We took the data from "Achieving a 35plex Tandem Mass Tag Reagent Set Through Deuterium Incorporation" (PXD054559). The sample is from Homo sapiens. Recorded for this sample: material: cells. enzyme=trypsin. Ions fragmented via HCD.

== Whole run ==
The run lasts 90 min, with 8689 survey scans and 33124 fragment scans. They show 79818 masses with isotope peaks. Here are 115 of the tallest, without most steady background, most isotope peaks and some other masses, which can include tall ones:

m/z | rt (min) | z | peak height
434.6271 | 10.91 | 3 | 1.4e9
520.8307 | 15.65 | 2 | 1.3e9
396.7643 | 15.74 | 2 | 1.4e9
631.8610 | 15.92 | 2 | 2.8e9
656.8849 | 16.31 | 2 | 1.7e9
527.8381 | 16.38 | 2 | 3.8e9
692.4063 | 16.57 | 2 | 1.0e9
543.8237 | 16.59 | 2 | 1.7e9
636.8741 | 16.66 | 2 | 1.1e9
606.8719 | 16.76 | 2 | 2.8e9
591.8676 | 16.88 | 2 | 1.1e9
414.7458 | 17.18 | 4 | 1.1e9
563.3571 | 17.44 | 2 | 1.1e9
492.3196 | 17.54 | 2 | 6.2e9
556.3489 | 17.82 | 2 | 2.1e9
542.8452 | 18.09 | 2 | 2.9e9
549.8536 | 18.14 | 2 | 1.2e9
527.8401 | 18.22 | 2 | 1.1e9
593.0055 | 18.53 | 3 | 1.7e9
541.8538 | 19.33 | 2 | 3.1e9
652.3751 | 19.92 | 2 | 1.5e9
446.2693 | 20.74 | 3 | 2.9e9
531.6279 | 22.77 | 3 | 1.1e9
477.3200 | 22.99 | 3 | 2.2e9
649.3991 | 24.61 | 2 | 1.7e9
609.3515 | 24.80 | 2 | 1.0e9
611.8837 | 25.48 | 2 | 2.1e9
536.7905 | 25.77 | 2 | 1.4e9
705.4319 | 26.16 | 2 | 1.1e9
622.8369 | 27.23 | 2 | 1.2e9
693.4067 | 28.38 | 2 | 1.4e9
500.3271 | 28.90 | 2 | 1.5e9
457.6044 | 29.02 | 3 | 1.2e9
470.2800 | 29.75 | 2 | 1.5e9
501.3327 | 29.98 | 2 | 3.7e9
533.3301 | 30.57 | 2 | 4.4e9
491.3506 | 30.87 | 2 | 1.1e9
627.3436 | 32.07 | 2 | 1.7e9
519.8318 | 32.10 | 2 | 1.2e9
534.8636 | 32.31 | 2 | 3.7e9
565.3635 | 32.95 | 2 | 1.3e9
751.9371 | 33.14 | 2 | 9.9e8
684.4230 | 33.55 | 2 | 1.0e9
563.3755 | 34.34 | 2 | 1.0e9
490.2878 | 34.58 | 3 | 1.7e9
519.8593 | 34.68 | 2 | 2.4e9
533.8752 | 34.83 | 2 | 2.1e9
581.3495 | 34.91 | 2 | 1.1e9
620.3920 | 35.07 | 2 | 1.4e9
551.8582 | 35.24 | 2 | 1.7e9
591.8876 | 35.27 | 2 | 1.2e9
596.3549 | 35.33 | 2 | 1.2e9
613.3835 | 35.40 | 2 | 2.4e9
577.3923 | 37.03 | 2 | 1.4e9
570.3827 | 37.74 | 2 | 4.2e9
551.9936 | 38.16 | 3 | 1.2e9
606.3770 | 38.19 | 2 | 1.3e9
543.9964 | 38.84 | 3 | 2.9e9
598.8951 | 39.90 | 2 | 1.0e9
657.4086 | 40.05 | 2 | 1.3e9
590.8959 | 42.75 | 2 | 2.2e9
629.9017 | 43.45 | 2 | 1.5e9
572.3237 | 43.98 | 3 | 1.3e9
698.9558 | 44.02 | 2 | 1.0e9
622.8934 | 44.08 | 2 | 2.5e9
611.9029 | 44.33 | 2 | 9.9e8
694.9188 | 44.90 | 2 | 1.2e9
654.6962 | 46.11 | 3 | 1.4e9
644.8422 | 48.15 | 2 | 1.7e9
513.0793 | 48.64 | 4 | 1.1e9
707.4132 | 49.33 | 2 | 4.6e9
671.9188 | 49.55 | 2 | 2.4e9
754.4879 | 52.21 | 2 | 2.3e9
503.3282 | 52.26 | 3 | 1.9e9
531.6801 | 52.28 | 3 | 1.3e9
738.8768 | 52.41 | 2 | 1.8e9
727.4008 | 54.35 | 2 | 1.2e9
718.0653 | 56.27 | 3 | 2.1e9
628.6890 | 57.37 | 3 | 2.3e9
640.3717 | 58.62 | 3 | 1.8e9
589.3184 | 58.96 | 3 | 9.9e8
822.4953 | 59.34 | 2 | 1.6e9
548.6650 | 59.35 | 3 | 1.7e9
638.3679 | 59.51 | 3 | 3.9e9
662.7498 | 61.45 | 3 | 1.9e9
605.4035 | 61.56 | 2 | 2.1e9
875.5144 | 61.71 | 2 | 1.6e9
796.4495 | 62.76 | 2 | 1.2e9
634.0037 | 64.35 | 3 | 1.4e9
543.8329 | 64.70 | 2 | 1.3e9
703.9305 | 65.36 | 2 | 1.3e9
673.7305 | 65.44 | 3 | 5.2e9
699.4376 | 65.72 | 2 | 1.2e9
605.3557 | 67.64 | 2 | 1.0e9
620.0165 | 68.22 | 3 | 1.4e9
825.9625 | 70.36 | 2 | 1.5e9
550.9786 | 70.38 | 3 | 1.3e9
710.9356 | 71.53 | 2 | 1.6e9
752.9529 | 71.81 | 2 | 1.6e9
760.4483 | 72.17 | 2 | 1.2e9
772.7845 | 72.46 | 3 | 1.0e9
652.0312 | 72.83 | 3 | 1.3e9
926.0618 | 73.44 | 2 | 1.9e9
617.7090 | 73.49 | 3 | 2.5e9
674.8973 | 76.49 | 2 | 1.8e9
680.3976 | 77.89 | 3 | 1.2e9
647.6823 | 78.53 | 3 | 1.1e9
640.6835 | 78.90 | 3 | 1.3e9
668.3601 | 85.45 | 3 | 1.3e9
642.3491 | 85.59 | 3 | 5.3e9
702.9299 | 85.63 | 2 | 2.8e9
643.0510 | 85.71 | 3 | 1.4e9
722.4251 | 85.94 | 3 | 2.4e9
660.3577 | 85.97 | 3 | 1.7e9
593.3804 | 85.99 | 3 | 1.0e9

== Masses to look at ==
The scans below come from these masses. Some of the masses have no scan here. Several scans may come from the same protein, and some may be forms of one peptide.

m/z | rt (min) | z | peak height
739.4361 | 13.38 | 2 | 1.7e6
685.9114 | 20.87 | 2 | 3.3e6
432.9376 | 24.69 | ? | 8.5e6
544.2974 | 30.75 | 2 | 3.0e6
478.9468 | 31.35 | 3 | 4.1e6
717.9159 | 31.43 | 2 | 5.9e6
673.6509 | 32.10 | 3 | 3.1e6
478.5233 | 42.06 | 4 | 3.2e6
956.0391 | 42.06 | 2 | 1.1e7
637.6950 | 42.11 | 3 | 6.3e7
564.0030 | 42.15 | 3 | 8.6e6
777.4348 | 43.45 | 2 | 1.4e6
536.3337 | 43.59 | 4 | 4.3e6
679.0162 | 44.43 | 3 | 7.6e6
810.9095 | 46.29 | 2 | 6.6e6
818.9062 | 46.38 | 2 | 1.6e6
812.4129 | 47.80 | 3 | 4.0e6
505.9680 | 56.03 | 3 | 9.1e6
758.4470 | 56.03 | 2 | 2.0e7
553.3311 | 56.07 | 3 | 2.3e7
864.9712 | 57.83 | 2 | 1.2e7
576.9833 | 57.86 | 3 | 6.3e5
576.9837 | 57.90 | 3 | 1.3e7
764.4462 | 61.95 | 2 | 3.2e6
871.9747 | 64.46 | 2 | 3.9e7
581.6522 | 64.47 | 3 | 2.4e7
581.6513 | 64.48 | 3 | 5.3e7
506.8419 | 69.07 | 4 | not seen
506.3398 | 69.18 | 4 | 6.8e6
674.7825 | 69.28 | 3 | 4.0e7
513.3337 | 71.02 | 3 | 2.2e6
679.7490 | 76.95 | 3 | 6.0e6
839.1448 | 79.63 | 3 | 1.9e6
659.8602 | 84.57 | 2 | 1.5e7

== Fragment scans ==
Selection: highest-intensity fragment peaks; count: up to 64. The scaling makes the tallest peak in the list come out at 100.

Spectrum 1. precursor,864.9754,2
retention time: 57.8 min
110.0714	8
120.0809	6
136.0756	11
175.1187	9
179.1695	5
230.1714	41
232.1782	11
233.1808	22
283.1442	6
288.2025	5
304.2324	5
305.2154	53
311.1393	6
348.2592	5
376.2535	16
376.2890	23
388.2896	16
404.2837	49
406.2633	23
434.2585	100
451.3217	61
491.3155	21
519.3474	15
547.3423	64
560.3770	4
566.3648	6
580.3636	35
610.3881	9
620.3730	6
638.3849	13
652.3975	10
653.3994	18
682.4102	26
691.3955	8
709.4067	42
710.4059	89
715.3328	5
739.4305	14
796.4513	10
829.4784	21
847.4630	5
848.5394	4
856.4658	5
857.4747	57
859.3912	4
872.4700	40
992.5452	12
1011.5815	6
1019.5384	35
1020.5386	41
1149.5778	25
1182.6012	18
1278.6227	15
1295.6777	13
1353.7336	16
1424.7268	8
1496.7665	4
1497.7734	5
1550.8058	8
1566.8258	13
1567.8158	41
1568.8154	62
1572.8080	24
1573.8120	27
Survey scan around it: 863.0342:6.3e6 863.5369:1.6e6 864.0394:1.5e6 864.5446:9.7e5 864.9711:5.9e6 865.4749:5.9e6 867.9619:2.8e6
Peaks accounted for:
120.0809,F immonium
136.0756,Y immonium
283.1442,int. YF-CO
305.2154,intact tag
311.1393,int. YF
406.2633,a1
434.2585,b1
451.3217,y1
519.3474,a2
547.3423,b2
580.3636,y2
682.4102,a3
691.3955,y3-H2O
709.4067,y3
710.4059,b3
829.4784,a4
856.4658,precursor-NH3²⁺
857.4747,b4
872.4700,y4
992.5452,a5
1019.5384,y5
1020.5386,b5
1149.5778,b6
1182.6012,y6
1278.6227,b7
1295.6777,y7
Matches: {"(tmtpro)-ELYFYEEK(tmtpro)": "99%"}

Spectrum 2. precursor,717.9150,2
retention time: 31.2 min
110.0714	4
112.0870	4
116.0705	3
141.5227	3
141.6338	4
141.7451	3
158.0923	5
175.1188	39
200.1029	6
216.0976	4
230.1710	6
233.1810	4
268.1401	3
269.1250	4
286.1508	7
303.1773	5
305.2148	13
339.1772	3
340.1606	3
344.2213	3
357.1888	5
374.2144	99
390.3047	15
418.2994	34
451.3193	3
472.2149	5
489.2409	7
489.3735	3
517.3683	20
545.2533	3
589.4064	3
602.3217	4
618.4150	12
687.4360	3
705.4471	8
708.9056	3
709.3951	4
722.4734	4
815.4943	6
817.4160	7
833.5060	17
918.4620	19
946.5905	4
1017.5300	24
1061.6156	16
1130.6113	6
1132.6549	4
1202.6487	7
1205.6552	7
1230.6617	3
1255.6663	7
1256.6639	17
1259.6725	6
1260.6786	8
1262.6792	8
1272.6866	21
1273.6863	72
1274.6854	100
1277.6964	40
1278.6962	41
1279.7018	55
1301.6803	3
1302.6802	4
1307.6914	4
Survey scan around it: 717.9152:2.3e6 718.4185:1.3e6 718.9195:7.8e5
Peaks accounted for:
112.0870,R-NH3 immonium
158.0923,y1-NH3
175.1188,y1
200.1029,int. AQ
216.0976,int. SQ
286.1508,y2-NH3
303.1773,y2
305.2148,intact tag
357.1888,y3-NH3
374.2144,y3
390.3047,a1
418.2994,b1
472.2149,y4-NH3
489.2409,y4
489.3735,a2
517.3683,b2
602.3217,y5
618.4150,b3
687.4360,b4-H2O
705.4471,b4
708.9056,precursor-H2O²⁺
709.3951,precursor-NH3²⁺
815.4943,b5-H2O
817.4160,y7
833.5060,b5
918.4620,y8
946.5905,b6
1017.5300,y9
1061.6156,b7
1132.6549,b8
Matches: {"(tmtpro)-LVTSQIDAQR": "99%"}

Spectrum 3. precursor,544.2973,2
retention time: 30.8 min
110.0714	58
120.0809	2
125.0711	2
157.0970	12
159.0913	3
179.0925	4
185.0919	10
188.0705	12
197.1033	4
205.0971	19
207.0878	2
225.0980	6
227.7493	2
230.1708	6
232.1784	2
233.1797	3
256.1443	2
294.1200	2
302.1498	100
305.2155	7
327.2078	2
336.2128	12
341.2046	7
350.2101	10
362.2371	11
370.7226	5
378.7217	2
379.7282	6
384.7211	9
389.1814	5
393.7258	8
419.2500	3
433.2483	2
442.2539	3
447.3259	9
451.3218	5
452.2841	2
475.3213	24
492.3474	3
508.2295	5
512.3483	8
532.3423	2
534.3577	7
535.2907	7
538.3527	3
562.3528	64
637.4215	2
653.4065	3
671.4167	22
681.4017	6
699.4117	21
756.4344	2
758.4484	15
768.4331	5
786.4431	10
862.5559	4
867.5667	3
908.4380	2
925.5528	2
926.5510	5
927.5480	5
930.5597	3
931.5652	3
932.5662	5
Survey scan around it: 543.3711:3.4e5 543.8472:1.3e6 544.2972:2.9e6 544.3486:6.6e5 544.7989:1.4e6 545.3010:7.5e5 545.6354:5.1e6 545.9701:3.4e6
Peaks accounted for:
110.0714,H immonium
157.0970,int. SP-CO
159.0913,W immonium
185.0919,int. SP
197.1033,int. SH-CO
205.0971,y1
207.0878,int. SH-H2O
225.0980,int. SH
302.1498,y2
305.2155,intact tag
341.2046,b4-H2O²⁺
350.2101,b4²⁺
362.2371,b1
384.7211,b5-H2O²⁺
389.1814,y3
393.7258,b5²⁺
433.2483,b6-H2O²⁺
442.2539,b6²⁺
447.3259,a2
475.3213,b2
508.2295,y4-H2O
534.3577,a3
535.2907,precursor-H2O²⁺
562.3528,b3
671.4167,a4
681.4017,b4-H2O
699.4117,b4
758.4484,a5
768.4331,b5-H2O
786.4431,b5
Matches: {"(tmtpro)-GLSHSPW": "98%"}

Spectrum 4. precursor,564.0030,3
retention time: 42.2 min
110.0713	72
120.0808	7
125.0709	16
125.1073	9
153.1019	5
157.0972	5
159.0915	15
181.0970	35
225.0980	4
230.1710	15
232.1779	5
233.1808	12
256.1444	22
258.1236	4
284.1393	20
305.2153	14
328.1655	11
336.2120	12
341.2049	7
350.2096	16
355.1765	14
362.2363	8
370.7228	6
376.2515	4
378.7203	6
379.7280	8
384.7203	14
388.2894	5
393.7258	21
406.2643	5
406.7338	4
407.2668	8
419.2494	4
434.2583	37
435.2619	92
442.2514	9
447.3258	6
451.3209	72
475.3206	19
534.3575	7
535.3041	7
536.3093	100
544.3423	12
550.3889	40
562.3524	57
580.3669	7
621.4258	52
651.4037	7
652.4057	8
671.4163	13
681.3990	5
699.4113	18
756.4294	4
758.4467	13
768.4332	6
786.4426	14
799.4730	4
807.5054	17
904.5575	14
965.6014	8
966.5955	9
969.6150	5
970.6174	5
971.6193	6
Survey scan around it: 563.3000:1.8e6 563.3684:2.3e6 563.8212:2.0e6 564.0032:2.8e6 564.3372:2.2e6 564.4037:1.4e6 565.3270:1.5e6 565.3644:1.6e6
Compared with scan 3, this peptide measures about 602.41 Da heavier. Shared peaks include that scan's b1, b2, b3, b4, b4²⁺, b5, b5²⁺ and b6²⁺. Moved by the same mass: that scan's y1 to 807.5054 (y4 here), y2 to 904.5575 (y5 here).
Peaks accounted for:
110.0713,H immonium
159.0915,W immonium
225.0980,int. SH
256.1444,int. PW-CO
258.1236,int. WA
284.1393,int. PW
305.2153,intact tag
341.2049,b4-H2O²⁺
350.2096,b4²⁺
355.1765,int. PWA
362.2363,b1
384.7203,b5-H2O²⁺
393.7258,b5²⁺
442.2514,b6²⁺
447.3258,a2
451.3209,y1
475.3206,b2
534.3575,a3
544.3423,b3-H2O
550.3889,y2
562.3524,b3
621.4258,y3
671.4163,a4
681.3990,b4-H2O
699.4113,b4
758.4467,a5
768.4332,b5-H2O
786.4426,b5
807.5054,y4
904.5575,y5
Matches: {"(tmtpro)-GLSHSPWAVK(tmtpro)": "99%"}

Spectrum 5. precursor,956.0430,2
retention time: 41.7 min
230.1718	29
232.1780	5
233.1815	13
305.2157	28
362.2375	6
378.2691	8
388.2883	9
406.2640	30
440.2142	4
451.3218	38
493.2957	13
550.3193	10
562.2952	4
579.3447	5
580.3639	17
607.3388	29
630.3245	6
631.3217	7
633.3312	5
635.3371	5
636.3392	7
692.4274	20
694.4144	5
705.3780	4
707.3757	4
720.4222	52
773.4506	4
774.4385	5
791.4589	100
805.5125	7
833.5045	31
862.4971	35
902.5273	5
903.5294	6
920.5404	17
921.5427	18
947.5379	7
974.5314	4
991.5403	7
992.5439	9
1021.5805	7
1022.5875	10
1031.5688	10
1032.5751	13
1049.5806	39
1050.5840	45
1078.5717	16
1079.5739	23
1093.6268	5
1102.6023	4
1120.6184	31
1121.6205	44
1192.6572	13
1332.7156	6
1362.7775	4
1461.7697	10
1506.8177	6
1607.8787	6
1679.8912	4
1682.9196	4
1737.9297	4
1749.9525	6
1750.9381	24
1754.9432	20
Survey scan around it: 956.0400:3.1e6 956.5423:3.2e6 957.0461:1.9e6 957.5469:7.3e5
Peaks accounted for:
305.2157,intact tag
378.2691,a1
406.2640,b1
451.3218,y1
493.2957,b2
550.3193,b3
579.3447,a4
580.3639,y2
607.3388,b4
692.4274,a5
720.4222,b5
773.4506,y4-H2O
774.4385,y4-NH3
791.4589,y4
805.5125,a6
833.5045,b6
862.4971,y5
902.5273,b7-H2O
920.5404,b7
921.5427,b7 iso1
991.5403,y6
1021.5805,a8
1031.5688,b8-H2O
1049.5806,b8
1050.5840,b8 iso1
1078.5717,y7
1102.6023,b9-H2O
1120.6184,b9
Matches: {"(tmtpro)-TSGGLLSEAPNEK(tmtpro)": "99%"}

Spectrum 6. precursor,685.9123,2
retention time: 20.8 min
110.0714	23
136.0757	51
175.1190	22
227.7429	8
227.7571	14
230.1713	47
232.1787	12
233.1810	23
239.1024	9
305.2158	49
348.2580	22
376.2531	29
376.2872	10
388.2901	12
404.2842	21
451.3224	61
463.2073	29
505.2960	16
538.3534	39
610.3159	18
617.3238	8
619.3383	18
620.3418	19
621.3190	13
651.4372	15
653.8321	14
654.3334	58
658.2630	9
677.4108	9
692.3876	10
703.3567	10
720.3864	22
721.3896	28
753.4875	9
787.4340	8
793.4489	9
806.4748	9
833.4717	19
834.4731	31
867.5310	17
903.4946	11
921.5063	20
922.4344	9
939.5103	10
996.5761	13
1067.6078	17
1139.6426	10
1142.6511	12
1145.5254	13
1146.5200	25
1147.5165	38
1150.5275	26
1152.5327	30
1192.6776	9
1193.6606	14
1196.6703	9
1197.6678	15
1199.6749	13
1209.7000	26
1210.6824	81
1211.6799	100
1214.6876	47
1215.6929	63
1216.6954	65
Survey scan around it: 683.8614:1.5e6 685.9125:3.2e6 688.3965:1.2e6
Peaks accounted for:
305.2158,intact tag
348.2580,a1
376.2531,b1
451.3224,y1
505.2960,b2
538.3534,y2
619.3383,b3
651.4372,y3
692.3876,a4
703.3567,b4-NH3
720.3864,b4
833.4717,b5
Matches: {"(tmtpro)-AENTLSK(tmtpro)": "99%"}

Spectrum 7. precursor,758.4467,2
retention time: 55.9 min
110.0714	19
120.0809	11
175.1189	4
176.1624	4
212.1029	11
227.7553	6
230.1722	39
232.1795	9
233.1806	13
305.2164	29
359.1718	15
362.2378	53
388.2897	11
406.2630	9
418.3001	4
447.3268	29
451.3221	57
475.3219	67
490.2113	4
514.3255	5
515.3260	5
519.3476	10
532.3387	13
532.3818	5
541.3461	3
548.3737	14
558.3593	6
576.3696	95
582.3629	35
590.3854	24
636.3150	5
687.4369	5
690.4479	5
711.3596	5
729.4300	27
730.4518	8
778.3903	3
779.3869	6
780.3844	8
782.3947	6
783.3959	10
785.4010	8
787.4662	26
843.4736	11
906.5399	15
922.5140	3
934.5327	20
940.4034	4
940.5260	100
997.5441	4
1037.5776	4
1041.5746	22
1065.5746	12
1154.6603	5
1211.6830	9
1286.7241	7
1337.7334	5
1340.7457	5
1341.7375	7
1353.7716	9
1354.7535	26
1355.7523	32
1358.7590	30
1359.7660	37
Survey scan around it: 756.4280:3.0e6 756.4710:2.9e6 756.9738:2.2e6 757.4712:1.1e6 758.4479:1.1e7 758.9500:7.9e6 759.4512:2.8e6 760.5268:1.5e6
Peaks accounted for:
120.0809,F immonium
212.1029,int. PN
305.2164,intact tag
359.1718,int. PNF
362.2378,b1
447.3268,a2
451.3221,y1
475.3219,b2
490.2113,int. PNFM
548.3737,a3
558.3593,b3-H2O
576.3696,b3
582.3629,y2
729.4300,y3
787.4662,b5
843.4736,y4
906.5399,a6
934.5327,b6
940.5260,y5
1037.5776,a7
1041.5746,y6
1065.5746,b7
1154.6603,y7
Matches: {"(tmtpro)-GITPNFMK(tmtpro)": "99%"}

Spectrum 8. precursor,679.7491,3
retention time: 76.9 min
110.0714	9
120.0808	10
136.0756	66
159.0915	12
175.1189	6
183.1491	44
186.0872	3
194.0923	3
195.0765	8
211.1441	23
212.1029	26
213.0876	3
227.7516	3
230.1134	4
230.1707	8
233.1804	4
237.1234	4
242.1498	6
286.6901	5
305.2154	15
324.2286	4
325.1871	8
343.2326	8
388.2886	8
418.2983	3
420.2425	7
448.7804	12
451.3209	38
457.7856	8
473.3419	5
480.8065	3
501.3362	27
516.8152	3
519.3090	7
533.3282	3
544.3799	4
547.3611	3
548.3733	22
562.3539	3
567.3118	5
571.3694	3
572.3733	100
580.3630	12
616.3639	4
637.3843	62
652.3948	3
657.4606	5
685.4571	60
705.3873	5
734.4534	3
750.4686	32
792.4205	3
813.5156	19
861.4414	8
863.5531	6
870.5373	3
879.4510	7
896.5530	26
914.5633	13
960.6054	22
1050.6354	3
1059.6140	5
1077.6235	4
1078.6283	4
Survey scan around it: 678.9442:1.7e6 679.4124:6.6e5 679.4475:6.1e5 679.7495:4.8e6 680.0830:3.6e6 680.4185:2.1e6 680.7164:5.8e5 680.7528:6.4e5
Peaks accounted for:
136.0756,Y immonium
183.1491,int. PI-CO
211.1441,int. PI
212.1029,int. QT-H2O
230.1134,int. QT
242.1498,int. IQ
305.2154,intact tag
324.2286,int. PIL
451.3209,y1
473.3419,a2
480.8065,y6²⁺
501.3362,b2
544.3799,a3
562.3539,y2-H2O
572.3733,b3
580.3630,y2
637.3843,y3
657.4606,a4
685.4571,b4
750.4686,y4
813.5156,b5
863.5531,y5
896.5530,b6-H2O
914.5633,b6
960.6054,y6
1059.6140,b7-H2O
1077.6235,b7
1078.6283,b7 iso1
Matches: {"(tmtpro)-PVAIQTYPILGEK(tmtpro)": "99%"}

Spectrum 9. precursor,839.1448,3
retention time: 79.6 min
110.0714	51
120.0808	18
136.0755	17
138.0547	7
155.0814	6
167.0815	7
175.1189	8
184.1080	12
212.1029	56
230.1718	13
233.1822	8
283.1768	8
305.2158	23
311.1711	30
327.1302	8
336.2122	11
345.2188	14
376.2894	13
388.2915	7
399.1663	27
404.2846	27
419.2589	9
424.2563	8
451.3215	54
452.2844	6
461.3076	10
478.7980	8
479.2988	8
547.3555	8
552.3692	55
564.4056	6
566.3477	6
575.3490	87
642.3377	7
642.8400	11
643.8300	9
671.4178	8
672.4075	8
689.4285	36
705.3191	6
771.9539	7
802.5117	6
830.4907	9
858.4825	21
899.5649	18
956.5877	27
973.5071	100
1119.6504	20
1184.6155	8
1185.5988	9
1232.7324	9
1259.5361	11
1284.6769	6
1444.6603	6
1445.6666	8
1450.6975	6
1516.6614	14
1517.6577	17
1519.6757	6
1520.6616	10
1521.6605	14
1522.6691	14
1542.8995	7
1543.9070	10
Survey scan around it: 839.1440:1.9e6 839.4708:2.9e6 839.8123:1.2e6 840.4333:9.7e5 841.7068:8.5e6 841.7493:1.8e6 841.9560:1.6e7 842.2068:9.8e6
Peaks accounted for:
110.0714,H immonium
136.0755,Y immonium
155.0814,int. GP
184.1080,int. NP-CO
212.1029,int. NP
305.2158,intact tag
311.1711,int. PNV
327.1302,int. DPN
336.2122,y3-H2O²⁺
345.2188,y3²⁺
376.2894,a1
399.1663,int. PWD
404.2846,b1
424.2563,int. PNVL
451.3215,y1
461.3076,b2
478.7980,y6²⁺
479.2988,y6²⁺ iso1
547.3555,a3
552.3692,y2
575.3490,b3
671.4178,y3-H2O
672.4075,b4
689.4285,y3
771.9539,y11²⁺
802.5117,y4
830.4907,a5
858.4825,b5
899.5649,y5
956.5877,y6
973.5071,b6
1119.6504,y7
1184.6155,b8
1232.7324,y8
1542.8995,y11
1543.9070,y11 iso1
Matches: {"(tmtpro)-VGNPWDPNVLYGPLHTK(tmtpro)": "90%"}

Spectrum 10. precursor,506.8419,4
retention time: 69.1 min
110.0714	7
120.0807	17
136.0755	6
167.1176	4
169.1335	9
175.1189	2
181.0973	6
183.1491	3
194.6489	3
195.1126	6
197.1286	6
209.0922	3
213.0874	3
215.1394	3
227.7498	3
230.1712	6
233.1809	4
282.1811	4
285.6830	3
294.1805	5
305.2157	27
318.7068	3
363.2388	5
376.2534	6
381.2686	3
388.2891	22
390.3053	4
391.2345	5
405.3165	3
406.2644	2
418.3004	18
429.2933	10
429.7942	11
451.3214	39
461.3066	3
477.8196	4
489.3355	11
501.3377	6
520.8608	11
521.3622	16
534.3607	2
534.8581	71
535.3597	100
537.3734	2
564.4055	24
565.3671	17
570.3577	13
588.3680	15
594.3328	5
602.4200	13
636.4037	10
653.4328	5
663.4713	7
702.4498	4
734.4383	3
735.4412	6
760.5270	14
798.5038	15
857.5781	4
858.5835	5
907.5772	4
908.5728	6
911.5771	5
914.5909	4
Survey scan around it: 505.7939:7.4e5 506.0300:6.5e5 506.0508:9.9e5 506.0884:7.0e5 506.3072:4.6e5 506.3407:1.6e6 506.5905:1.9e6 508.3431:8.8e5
Peaks accounted for:
120.0807,F immonium
294.1805,int. PPV
305.2157,intact tag
390.3053,a1
391.2345,int. PPPV
418.3004,b1
429.2933,y5²⁺
429.7942,y5²⁺ iso1
451.3214,y1
477.8196,y6²⁺
534.8581,b4²⁺
535.3597,b4²⁺ iso1
537.3734,a2
564.4055,y2
565.3671,b2
636.4037,b3
663.4713,y3
760.5270,y4
857.5781,y5
858.5835,y5 iso1
Matches: {"(tmtpro)-LFAK(tmtpro)PPPVIK(tmtpro) isolated at M+2": "99%"}

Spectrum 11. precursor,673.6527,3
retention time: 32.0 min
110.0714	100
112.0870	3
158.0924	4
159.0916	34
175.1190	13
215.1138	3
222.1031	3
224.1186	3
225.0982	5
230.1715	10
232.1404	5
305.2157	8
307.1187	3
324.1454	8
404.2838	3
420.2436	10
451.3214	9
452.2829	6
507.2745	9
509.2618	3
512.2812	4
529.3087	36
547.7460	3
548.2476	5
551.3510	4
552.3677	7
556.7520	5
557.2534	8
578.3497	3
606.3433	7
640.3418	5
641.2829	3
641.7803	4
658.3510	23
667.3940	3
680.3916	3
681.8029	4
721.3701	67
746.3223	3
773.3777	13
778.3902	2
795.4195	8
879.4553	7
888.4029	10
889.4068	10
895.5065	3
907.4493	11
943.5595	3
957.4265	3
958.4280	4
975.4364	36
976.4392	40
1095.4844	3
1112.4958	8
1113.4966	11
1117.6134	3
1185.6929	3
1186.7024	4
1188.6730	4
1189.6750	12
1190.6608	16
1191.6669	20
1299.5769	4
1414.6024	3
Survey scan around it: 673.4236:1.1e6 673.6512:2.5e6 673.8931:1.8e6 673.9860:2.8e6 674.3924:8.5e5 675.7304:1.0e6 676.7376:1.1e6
Peaks accounted for:
110.0714,H immonium
112.0870,R-NH3 immonium
158.0924,y1-NH3
159.0916,W immonium
175.1190,y1
215.1138,y2-NH3
225.0982,int. HS
232.1404,y2
305.2157,intact tag
324.1454,int. WH
420.2436,b1
507.2745,b2
512.2812,y5-NH3
529.3087,y5
547.7460,y10-H2O²⁺
556.7520,y10²⁺
578.3497,a3
606.3433,b3
640.3418,y6-H2O
641.2829,y11-NH3²⁺
641.7803,y11-NH3²⁺ iso1
658.3510,y6
721.3701,b4
773.3777,y7
879.4553,a5
888.4029,y8
889.4068,y8 iso1
907.4493,b5
957.4265,y9-H2O
975.4364,y9
976.4392,y9 iso1
1112.4958,y10
1113.4966,y10 iso1
Matches: {"(tmtpro)-DSVDWHSDDEPSLGR": "99%"}

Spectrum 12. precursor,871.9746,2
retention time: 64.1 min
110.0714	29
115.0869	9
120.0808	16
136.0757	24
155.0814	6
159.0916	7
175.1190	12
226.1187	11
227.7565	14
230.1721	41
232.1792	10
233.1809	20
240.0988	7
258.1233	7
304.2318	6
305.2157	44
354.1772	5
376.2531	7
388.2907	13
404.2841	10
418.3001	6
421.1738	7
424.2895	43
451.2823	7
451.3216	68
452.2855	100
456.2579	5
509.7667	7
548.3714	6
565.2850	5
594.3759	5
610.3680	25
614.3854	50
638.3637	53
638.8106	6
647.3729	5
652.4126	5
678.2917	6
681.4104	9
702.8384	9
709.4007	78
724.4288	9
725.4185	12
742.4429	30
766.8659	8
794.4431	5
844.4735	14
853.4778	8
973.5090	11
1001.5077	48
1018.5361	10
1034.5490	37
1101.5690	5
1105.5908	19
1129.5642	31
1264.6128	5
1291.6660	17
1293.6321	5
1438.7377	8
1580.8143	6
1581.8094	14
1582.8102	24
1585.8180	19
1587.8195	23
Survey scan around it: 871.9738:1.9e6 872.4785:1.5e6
Peaks accounted for:
120.0808,F immonium
136.0757,Y immonium
159.0916,W immonium
258.1233,int. WA
305.2157,intact tag
421.1738,int. YEQ
424.2895,a1
451.3216,y1
452.2855,b1
610.3680,a2
614.3854,y2
638.3637,b2
681.4104,a3
709.4007,b3
724.4288,y3-H2O
725.4185,y3-NH3
742.4429,y3
853.4778,y4-H2O
973.5090,a5
1001.5077,b5
1034.5490,y5
1101.5690,a6
1105.5908,y6
1129.5642,b6
1291.6660,y7
Matches: {"(tmtpro)-FWAYEQYK(tmtpro)": "99%"}

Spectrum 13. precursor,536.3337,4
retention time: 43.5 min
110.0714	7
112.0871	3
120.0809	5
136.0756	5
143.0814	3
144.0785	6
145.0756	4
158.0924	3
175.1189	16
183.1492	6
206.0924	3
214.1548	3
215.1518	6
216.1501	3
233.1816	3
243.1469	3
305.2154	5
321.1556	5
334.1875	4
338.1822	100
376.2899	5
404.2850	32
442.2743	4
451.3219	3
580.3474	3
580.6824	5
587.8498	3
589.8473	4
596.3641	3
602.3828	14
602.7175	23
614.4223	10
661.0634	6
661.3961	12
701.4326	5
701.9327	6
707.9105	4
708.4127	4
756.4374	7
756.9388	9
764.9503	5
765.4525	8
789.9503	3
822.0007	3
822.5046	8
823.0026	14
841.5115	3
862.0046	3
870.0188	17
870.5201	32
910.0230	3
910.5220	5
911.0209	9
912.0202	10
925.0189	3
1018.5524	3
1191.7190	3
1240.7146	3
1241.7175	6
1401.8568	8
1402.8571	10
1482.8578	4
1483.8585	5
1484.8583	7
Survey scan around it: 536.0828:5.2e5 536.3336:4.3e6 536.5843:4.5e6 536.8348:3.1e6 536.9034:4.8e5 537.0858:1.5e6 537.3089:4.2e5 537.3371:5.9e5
Peaks accounted for:
112.0871,R-NH3 immonium
136.0756,Y immonium
158.0924,y1-NH3
175.1189,y1
305.2154,intact tag
321.1556,y2-NH3
338.1822,y2
376.2899,a1
404.2850,b1
580.3474,y12³⁺
580.6824,y12³⁺ iso1
589.8473,y7²⁺
602.3828,b11³⁺
602.7175,b11³⁺ iso1
614.4223,b3
707.9105,y9-NH3²⁺
708.4127,y9-NH3²⁺ iso1
756.4374,y10-NH3²⁺
756.9388,y10-NH3²⁺ iso1
764.9503,y10²⁺
765.4525,y10²⁺ iso1
841.5115,int. PVK(tmtpro)PD
870.0188,y12²⁺
870.5201,y12²⁺ iso1
Matches: {"(tmtpro)-VPIPPRPVK(tmtpro)PDYR": "90%"}

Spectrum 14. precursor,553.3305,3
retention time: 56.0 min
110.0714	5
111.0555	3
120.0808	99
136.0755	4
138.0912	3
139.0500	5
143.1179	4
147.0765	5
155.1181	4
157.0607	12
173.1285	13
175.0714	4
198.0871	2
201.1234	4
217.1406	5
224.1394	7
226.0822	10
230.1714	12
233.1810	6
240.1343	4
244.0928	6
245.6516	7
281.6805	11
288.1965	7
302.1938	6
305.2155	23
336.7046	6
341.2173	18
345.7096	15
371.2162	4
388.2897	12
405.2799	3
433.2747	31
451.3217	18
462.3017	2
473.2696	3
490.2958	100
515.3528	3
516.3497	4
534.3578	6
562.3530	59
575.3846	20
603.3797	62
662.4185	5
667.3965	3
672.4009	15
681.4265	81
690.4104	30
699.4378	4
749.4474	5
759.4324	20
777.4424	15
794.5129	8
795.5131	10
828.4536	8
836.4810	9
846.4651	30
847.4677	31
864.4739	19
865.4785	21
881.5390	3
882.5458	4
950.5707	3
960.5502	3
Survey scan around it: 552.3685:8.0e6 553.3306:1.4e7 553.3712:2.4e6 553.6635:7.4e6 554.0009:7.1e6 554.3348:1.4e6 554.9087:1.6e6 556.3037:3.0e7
Peaks accounted for:
120.0808,F immonium
147.0765,int. SS-CO
157.0607,int. SS-H2O
173.1285,int. LS-CO
175.0714,int. SS
201.1234,int. LS
305.2155,intact tag
341.2173,y3²⁺
405.2799,a1
433.2747,b1
451.3217,y1
462.3017,a2
473.2696,b2-NH3
490.2958,b2
516.3497,y2-H2O
534.3578,y2
575.3846,a3
603.3797,b3
662.4185,a4
672.4009,b4-H2O
681.4265,y3
690.4104,b4
749.4474,a5
759.4324,b5-H2O
777.4424,b5
794.5129,y4
836.4810,a6
846.4651,b6-H2O
847.4677,b6-H2O iso1
864.4739,b6
865.4785,b6 iso1
881.5390,y5
950.5707,y6-H2O
Matches: {"(tmtpro)-QGLSSSIFT(-h2o)K(tmtpro)": "90%"}

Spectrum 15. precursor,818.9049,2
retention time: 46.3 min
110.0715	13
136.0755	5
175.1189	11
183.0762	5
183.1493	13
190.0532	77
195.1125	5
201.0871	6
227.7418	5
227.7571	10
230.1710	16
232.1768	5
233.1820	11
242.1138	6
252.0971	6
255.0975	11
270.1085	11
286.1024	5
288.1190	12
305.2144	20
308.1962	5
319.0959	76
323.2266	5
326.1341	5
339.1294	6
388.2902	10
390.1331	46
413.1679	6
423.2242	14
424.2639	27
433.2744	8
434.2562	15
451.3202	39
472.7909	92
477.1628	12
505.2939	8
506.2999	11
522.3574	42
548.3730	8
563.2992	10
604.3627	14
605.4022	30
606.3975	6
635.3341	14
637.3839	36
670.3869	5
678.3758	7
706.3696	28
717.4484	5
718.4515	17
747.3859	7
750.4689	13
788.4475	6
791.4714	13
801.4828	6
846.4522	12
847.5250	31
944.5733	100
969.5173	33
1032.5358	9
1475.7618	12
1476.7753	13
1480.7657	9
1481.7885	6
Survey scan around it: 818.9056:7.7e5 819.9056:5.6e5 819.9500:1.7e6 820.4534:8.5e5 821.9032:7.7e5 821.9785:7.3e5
Peaks accounted for:
183.0762,int. EA-H2O
190.0532,b1
195.1125,int. PP
201.0871,int. EA
255.0975,b2-CH4SO
270.1085,int. EAS-H2O
288.1190,int. EAS
305.2144,intact tag
308.1962,int. PPL
319.0959,b2
326.1341,b3-CH4SO
390.1331,b3
413.1679,b4-CH4SO
423.2242,int. PPLD
451.3202,y1
472.7909,y6²⁺
477.1628,b4
522.3574,y2
637.3839,y3
750.4689,y4
847.5250,y5
944.5733,y6
Matches: {"(ac)-M(ox)EASSEPPLDAK(tmtpro)": "99%"}

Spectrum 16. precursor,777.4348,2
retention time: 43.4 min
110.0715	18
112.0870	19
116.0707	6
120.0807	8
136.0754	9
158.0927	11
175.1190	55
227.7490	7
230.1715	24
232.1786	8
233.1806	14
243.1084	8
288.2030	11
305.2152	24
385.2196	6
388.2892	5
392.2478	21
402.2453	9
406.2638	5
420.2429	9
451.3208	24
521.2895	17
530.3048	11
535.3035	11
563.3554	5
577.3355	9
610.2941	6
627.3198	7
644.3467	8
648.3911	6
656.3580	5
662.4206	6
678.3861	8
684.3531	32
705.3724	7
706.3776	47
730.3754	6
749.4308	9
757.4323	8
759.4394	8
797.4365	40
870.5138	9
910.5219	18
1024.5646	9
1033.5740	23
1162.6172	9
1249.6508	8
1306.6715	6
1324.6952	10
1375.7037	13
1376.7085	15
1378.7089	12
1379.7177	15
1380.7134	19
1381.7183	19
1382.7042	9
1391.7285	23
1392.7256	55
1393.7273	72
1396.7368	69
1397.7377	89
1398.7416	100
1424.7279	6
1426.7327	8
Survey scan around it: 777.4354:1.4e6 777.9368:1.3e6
Peaks accounted for:
112.0870,R-NH3 immonium
136.0754,Y immonium
158.0927,y1-NH3
175.1190,y1
288.2030,y2
305.2152,intact tag
385.2196,y3-NH3
392.2478,b1
402.2453,y3
521.2895,b2
530.3048,y4
627.3198,y5-NH3
644.3467,y5
656.3580,a3
684.3531,b3
757.4323,y6
797.4365,b4
870.5138,y7
910.5219,b5
1024.5646,b6
1033.5740,y8
1162.6172,y9
Matches: {"(tmtpro)-SEYLLNQNLR": "99%"}

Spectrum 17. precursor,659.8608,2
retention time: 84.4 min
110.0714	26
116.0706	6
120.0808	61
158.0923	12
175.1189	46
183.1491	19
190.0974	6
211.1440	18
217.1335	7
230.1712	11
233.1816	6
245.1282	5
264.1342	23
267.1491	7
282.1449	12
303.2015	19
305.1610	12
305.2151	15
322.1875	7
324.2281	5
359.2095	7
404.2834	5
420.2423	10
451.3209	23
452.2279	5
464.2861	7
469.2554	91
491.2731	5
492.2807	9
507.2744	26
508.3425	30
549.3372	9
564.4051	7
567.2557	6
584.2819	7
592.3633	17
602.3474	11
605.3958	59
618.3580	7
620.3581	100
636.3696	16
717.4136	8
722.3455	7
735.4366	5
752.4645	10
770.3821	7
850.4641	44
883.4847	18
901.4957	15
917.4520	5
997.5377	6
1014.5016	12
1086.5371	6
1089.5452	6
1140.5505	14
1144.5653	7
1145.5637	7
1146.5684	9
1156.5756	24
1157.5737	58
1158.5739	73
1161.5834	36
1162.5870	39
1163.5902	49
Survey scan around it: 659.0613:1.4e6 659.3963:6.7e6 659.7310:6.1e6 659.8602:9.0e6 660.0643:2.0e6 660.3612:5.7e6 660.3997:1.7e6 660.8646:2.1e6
Peaks accounted for:
120.0808,F immonium
158.0923,y1-NH3
175.1189,y1
305.1610,y2-NH3
305.2151,intact tag
322.1875,y2
452.2279,y3-NH3
469.2554,y3
549.3372,b2
567.2557,y4-NH3
584.2819,y4
618.3580,b3-H2O
636.3696,b3
735.4366,b4
770.3821,y6
850.4641,b5
917.4520,y7
997.5377,b6
Matches: {"(tmtpro)-PFSVDFFR": "99%"}

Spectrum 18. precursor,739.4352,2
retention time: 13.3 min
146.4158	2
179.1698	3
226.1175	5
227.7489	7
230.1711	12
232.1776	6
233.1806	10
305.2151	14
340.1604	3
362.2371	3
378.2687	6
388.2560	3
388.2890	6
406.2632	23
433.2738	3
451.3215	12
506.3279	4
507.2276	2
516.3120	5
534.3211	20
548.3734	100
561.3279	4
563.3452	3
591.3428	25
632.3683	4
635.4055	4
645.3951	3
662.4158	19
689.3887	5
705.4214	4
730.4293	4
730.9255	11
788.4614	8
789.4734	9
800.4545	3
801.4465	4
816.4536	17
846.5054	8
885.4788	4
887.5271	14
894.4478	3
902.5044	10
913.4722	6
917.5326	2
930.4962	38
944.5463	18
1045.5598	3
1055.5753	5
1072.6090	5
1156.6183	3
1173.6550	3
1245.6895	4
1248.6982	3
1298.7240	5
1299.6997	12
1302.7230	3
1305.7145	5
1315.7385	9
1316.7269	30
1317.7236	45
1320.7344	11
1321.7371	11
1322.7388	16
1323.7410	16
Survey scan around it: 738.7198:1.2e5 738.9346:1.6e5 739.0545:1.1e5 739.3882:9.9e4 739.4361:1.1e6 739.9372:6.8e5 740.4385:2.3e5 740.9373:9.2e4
Peaks accounted for:
226.1175,int. AGP
305.2151,intact tag
433.2738,b1
451.3215,y1
548.3734,y2
561.3279,b2
632.3683,b3
635.4055,y3
689.3887,b4
730.4293,precursor-H2O²⁺
730.9255,precursor-NH3²⁺
789.4734,y5
846.5054,y6
902.5044,a7
913.4722,b7-NH3
917.5326,y7
930.4962,b7
Matches: {"(tmtpro)-QQAGPGSPK(tmtpro)": "75%"}

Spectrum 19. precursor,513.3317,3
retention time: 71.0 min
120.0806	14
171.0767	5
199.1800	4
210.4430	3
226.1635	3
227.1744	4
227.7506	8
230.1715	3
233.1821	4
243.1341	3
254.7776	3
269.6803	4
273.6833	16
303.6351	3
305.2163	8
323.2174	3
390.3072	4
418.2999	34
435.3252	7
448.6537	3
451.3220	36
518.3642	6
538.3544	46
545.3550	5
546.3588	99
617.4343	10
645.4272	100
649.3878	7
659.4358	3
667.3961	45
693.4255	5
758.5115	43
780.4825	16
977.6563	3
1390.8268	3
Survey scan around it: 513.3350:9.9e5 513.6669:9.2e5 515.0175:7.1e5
Peaks accounted for:
199.1800,int. LI-CO
226.1635,y1²⁺
227.1744,int. LI
243.1341,int. IE
269.6803,y2²⁺
305.2163,intact tag
390.3072,a1
418.2999,b1
451.3220,y1
518.3642,a2
538.3544,y2
546.3588,b2
617.4343,a3
645.4272,b3
649.3878,y3-H2O
667.3961,y3
758.5115,b4
780.4825,y4
Matches: {"(tmtpro)-LQVLIESK(tmtpro)": "99%"}

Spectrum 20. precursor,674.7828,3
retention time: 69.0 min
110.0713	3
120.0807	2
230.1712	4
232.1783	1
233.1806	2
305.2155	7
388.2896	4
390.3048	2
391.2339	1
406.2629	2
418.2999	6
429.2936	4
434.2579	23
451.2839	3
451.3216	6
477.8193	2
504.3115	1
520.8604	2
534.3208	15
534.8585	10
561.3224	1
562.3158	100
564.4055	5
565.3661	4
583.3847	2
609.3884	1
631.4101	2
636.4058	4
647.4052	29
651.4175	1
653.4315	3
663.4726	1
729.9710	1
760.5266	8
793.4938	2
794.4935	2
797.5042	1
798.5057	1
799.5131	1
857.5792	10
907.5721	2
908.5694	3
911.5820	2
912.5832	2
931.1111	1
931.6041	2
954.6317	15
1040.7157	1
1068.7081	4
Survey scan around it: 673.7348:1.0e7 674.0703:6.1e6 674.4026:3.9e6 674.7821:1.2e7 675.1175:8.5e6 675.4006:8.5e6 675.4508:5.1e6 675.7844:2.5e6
Peaks accounted for:
120.0807,F immonium
305.2155,intact tag
390.3048,a1
391.2339,int. PPPV
418.2999,b1
429.2936,y5²⁺
451.3216,y1
477.8193,y6²⁺
534.8585,b4²⁺
564.4055,y2
565.3661,b2
583.3847,b5²⁺
636.4058,b3
651.4175,int. FAK(tmtpro)
663.4726,y3
729.9710,b8²⁺
760.5266,y4
857.5792,y5
954.6317,y6
1040.7157,a4
1068.7081,b4
Matches: {"(tmtpro)-LFAK(tmtpro)PPPVIK(tmtpro)": "99%"}

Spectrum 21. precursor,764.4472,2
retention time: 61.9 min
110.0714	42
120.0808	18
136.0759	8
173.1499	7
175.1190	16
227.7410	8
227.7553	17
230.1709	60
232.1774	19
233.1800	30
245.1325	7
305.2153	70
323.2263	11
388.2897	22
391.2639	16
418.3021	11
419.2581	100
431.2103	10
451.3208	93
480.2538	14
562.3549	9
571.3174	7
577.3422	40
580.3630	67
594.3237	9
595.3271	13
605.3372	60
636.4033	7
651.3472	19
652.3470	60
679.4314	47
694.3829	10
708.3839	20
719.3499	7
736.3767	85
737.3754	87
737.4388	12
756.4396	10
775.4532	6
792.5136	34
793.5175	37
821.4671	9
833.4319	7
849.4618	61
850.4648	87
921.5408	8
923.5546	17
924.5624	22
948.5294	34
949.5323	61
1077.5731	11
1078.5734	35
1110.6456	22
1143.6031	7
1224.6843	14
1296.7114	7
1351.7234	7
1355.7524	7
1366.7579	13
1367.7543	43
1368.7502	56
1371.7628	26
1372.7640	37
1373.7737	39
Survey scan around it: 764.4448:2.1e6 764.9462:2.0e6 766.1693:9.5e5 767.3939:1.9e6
Peaks accounted for:
305.2153,intact tag
391.2639,a1
419.2581,b1
431.2103,int. WML
451.3208,y1
562.3549,y2-H2O
577.3422,a2
580.3630,y2
605.3372,b2
679.4314,y3
708.3839,a3
719.3499,b3-NH3
736.3767,b3
792.5136,y4
821.4671,a4
849.4618,b4
923.5546,y5
948.5294,b5
1077.5731,b6
Matches: {"(tmtpro)-NWMLVEK(tmtpro)": "99%"}

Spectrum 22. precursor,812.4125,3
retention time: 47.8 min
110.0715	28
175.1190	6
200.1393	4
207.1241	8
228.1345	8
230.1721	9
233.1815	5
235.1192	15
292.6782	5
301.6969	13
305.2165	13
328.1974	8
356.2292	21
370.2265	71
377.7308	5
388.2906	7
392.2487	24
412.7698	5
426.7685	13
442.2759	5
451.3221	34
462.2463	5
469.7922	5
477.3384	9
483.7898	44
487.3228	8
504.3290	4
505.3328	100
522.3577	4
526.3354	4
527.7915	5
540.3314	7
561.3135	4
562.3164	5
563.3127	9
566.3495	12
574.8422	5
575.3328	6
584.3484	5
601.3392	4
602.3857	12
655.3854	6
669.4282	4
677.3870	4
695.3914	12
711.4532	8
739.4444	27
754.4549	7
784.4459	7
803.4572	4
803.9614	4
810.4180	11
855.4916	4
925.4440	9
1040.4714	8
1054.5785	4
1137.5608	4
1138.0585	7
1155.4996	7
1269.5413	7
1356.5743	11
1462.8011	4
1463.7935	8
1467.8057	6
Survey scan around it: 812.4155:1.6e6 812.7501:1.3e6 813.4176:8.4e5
Peaks accounted for:
110.0715,H immonium
200.1393,int. IN-CO
207.1241,int. PH-CO
228.1345,int. IN
235.1192,int. PH
305.2165,intact tag
370.2265,b4²⁺
392.2487,b1
426.7685,b5²⁺
451.3221,y1
462.2463,int. PHIN
477.3384,a2
483.7898,b6²⁺
487.3228,b2-H2O
505.3328,b2
540.3314,b7²⁺
566.3495,y2
574.8422,b8-H2O²⁺
575.3328,b8-NH3²⁺
602.3857,b3
677.3870,y3-H2O
695.3914,y3
711.4532,a4
739.4444,b4
810.4180,y4
925.4440,y5
1040.4714,y6
1155.4996,y7
1269.5413,y8
1356.5743,y9
Matches: {"(tmtpro)-SIPHINLSNDDDDEDK(tmtpro)": "99%"}

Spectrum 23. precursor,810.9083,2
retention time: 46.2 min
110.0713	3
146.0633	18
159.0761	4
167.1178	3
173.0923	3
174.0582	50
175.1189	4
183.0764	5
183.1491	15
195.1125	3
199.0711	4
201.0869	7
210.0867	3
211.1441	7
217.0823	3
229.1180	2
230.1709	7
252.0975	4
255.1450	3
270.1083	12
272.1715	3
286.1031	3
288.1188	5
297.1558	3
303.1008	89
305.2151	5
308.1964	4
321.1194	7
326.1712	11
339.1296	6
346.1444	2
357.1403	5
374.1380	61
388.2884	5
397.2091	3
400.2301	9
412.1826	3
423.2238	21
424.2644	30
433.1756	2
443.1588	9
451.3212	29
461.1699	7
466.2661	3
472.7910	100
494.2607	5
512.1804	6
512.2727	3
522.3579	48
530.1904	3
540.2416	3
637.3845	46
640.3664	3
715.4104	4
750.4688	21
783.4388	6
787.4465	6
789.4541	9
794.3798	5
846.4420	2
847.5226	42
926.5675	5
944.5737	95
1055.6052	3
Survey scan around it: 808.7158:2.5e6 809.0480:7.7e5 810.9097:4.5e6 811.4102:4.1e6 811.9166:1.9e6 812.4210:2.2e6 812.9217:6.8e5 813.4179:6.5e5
Against scan 15, the neutral mass is about 15.99 Da lighter. Recurring here: that scan's y1, y2, y3, y4, y5, y6 and y6²⁺. Moved by the same mass: scan 15's b1 to 174.0582, b2 to 303.1008, b3 to 374.1380, b4 to 461.1699.
Peaks accounted for:
146.0633,a1
159.0761,int. AS
167.1178,int. PP-CO
173.0923,int. EA-CO
174.0582,b1
183.0764,int. EA-H2O
183.1491,int. PL-CO
195.1125,int. PP
199.0711,int. SE-H2O
201.0869,int. EA
211.1441,int. PL
217.0823,int. SE
229.1180,int. LD
270.1083,int. EAS-H2O
288.1188,int. EAS
303.1008,b2
305.2151,intact tag
308.1964,int. PPL
326.1712,int. PLD
346.1444,a3
374.1380,b3
397.2091,int. PLDA
423.2238,int. PPLD
433.1756,a4
443.1588,b4-H2O
451.3212,y1
461.1699,b4
472.7910,y6²⁺
494.2607,int. PPLDA
522.3579,y2
530.1904,b5-H2O
637.3845,y3
750.4688,y4
847.5226,y5
926.5675,y6-H2O
944.5737,y6
1055.6052,y7-H2O
Matches: {"(ac)-MEASSEPPLDAK(tmtpro)": "99%"}

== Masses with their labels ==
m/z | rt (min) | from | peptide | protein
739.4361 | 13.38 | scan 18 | (tmtpro)-QQAGPGSPK(tmtpro) (uncertain) | -
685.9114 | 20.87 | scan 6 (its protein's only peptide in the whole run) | (tmtpro)-AENTLSK(tmtpro) | DCAF12 (rests on one peptide)
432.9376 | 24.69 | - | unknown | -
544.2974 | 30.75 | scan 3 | (tmtpro)-GLSHSPW | PBK
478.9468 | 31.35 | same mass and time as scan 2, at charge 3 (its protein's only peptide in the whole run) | (tmtpro)-LVTSQIDAQR | ALYREF (rests on one peptide)
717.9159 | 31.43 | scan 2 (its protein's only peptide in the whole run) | (tmtpro)-LVTSQIDAQR | ALYREF (rests on one peptide)
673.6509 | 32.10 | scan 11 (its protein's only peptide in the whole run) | (tmtpro)-DSVDWHSDDEPSLGR | ALKBH3 (rests on one peptide)
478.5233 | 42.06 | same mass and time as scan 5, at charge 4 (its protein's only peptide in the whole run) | (tmtpro)-TSGGLLSEAPNEK(tmtpro) | NOP53 (rests on one peptide)
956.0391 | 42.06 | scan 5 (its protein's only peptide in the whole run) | (tmtpro)-TSGGLLSEAPNEK(tmtpro) | NOP53 (rests on one peptide)
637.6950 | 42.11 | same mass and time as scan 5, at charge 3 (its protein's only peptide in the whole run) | (tmtpro)-TSGGLLSEAPNEK(tmtpro) | NOP53 (rests on one peptide)
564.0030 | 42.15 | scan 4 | (tmtpro)-GLSHSPWAVK(tmtpro) | PBK
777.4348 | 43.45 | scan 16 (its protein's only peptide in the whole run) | (tmtpro)-SEYLLNQNLR | STIL (rests on one peptide)
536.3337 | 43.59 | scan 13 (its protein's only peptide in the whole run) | (tmtpro)-VPIPPRPVK(tmtpro)PDYR | ERRFI1 (rests on one peptide)
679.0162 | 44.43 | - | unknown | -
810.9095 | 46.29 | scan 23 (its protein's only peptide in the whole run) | (ac)-MEASSEPPLDAK(tmtpro) | COMMD6 (rests on one peptide)
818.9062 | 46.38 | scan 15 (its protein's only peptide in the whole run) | (ac)-M(ox)EASSEPPLDAK(tmtpro) | COMMD6 (rests on one peptide)
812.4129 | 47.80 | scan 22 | (tmtpro)-SIPHINLSNDDDDEDK(tmtpro) | PBK
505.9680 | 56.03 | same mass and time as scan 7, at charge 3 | (tmtpro)-GITPNFMK(tmtpro) | SLC25A24
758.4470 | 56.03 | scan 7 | (tmtpro)-GITPNFMK(tmtpro) | SLC25A24
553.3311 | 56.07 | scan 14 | (tmtpro)-QGLSSSIFT(-h2o)K(tmtpro) | ALDH7A1
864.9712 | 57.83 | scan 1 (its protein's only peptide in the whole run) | (tmtpro)-ELYFYEEK(tmtpro) | TAF6 (rests on one peptide)
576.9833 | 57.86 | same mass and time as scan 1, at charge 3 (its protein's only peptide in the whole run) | (tmtpro)-ELYFYEEK(tmtpro) | TAF6 (rests on one peptide)
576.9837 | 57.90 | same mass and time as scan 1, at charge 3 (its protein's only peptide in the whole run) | (tmtpro)-ELYFYEEK(tmtpro) | TAF6 (rests on one peptide)
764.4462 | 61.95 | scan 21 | (tmtpro)-NWMLVEK(tmtpro) | ADK
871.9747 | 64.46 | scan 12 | (tmtpro)-FWAYEQYK(tmtpro) | SLC25A24
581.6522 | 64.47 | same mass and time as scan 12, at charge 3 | (tmtpro)-FWAYEQYK(tmtpro) | SLC25A24
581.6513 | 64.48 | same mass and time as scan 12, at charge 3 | (tmtpro)-FWAYEQYK(tmtpro) | SLC25A24
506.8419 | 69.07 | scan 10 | (tmtpro)-LFAK(tmtpro)PPPVIK(tmtpro) isolated at M+2 | DHX37
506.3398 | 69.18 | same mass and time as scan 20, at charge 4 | (tmtpro)-LFAK(tmtpro)PPPVIK(tmtpro) | DHX37
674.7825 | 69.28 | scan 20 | (tmtpro)-LFAK(tmtpro)PPPVIK(tmtpro) | DHX37
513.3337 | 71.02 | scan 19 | (tmtpro)-LQVLIESK(tmtpro) | UTP6
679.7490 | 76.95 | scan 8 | (tmtpro)-PVAIQTYPILGEK(tmtpro) | UTP15
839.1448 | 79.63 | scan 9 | (tmtpro)-VGNPWDPNVLYGPLHTK(tmtpro) | ALDH7A1
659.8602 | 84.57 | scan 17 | (tmtpro)-PFSVDFFR | UTP6

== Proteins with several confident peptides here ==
- Scans 3, 4 and 22: 3 peptides of Lymphokine-activated killer T-cell-originated protein kinase (PBK, Q96KB5). These scans cover residues 55-64 and 244-259 of its 322 residues.
- Scans 7 and 12: 2 peptides of Mitochondrial adenyl nucleotide antiporter SLC25A24 (SLC25A24, Q6NUK1). These scans cover residues 269-276 and 446-453 of its 477 residues.
- Scans 9 and 14: 2 peptides of Alpha-aminoadipic semialdehyde dehydrogenase (ALDH7A1, P49419). These scans cover residues 359-375 and 453-462 of its 539 residues.
- Scans 17 and 19: 2 peptides of U3 small nucleolar RNA-associated protein 6 homolog (UTP6, Q9NYH9). These scans cover residues 410-417 and 505-512 of its 597 residues.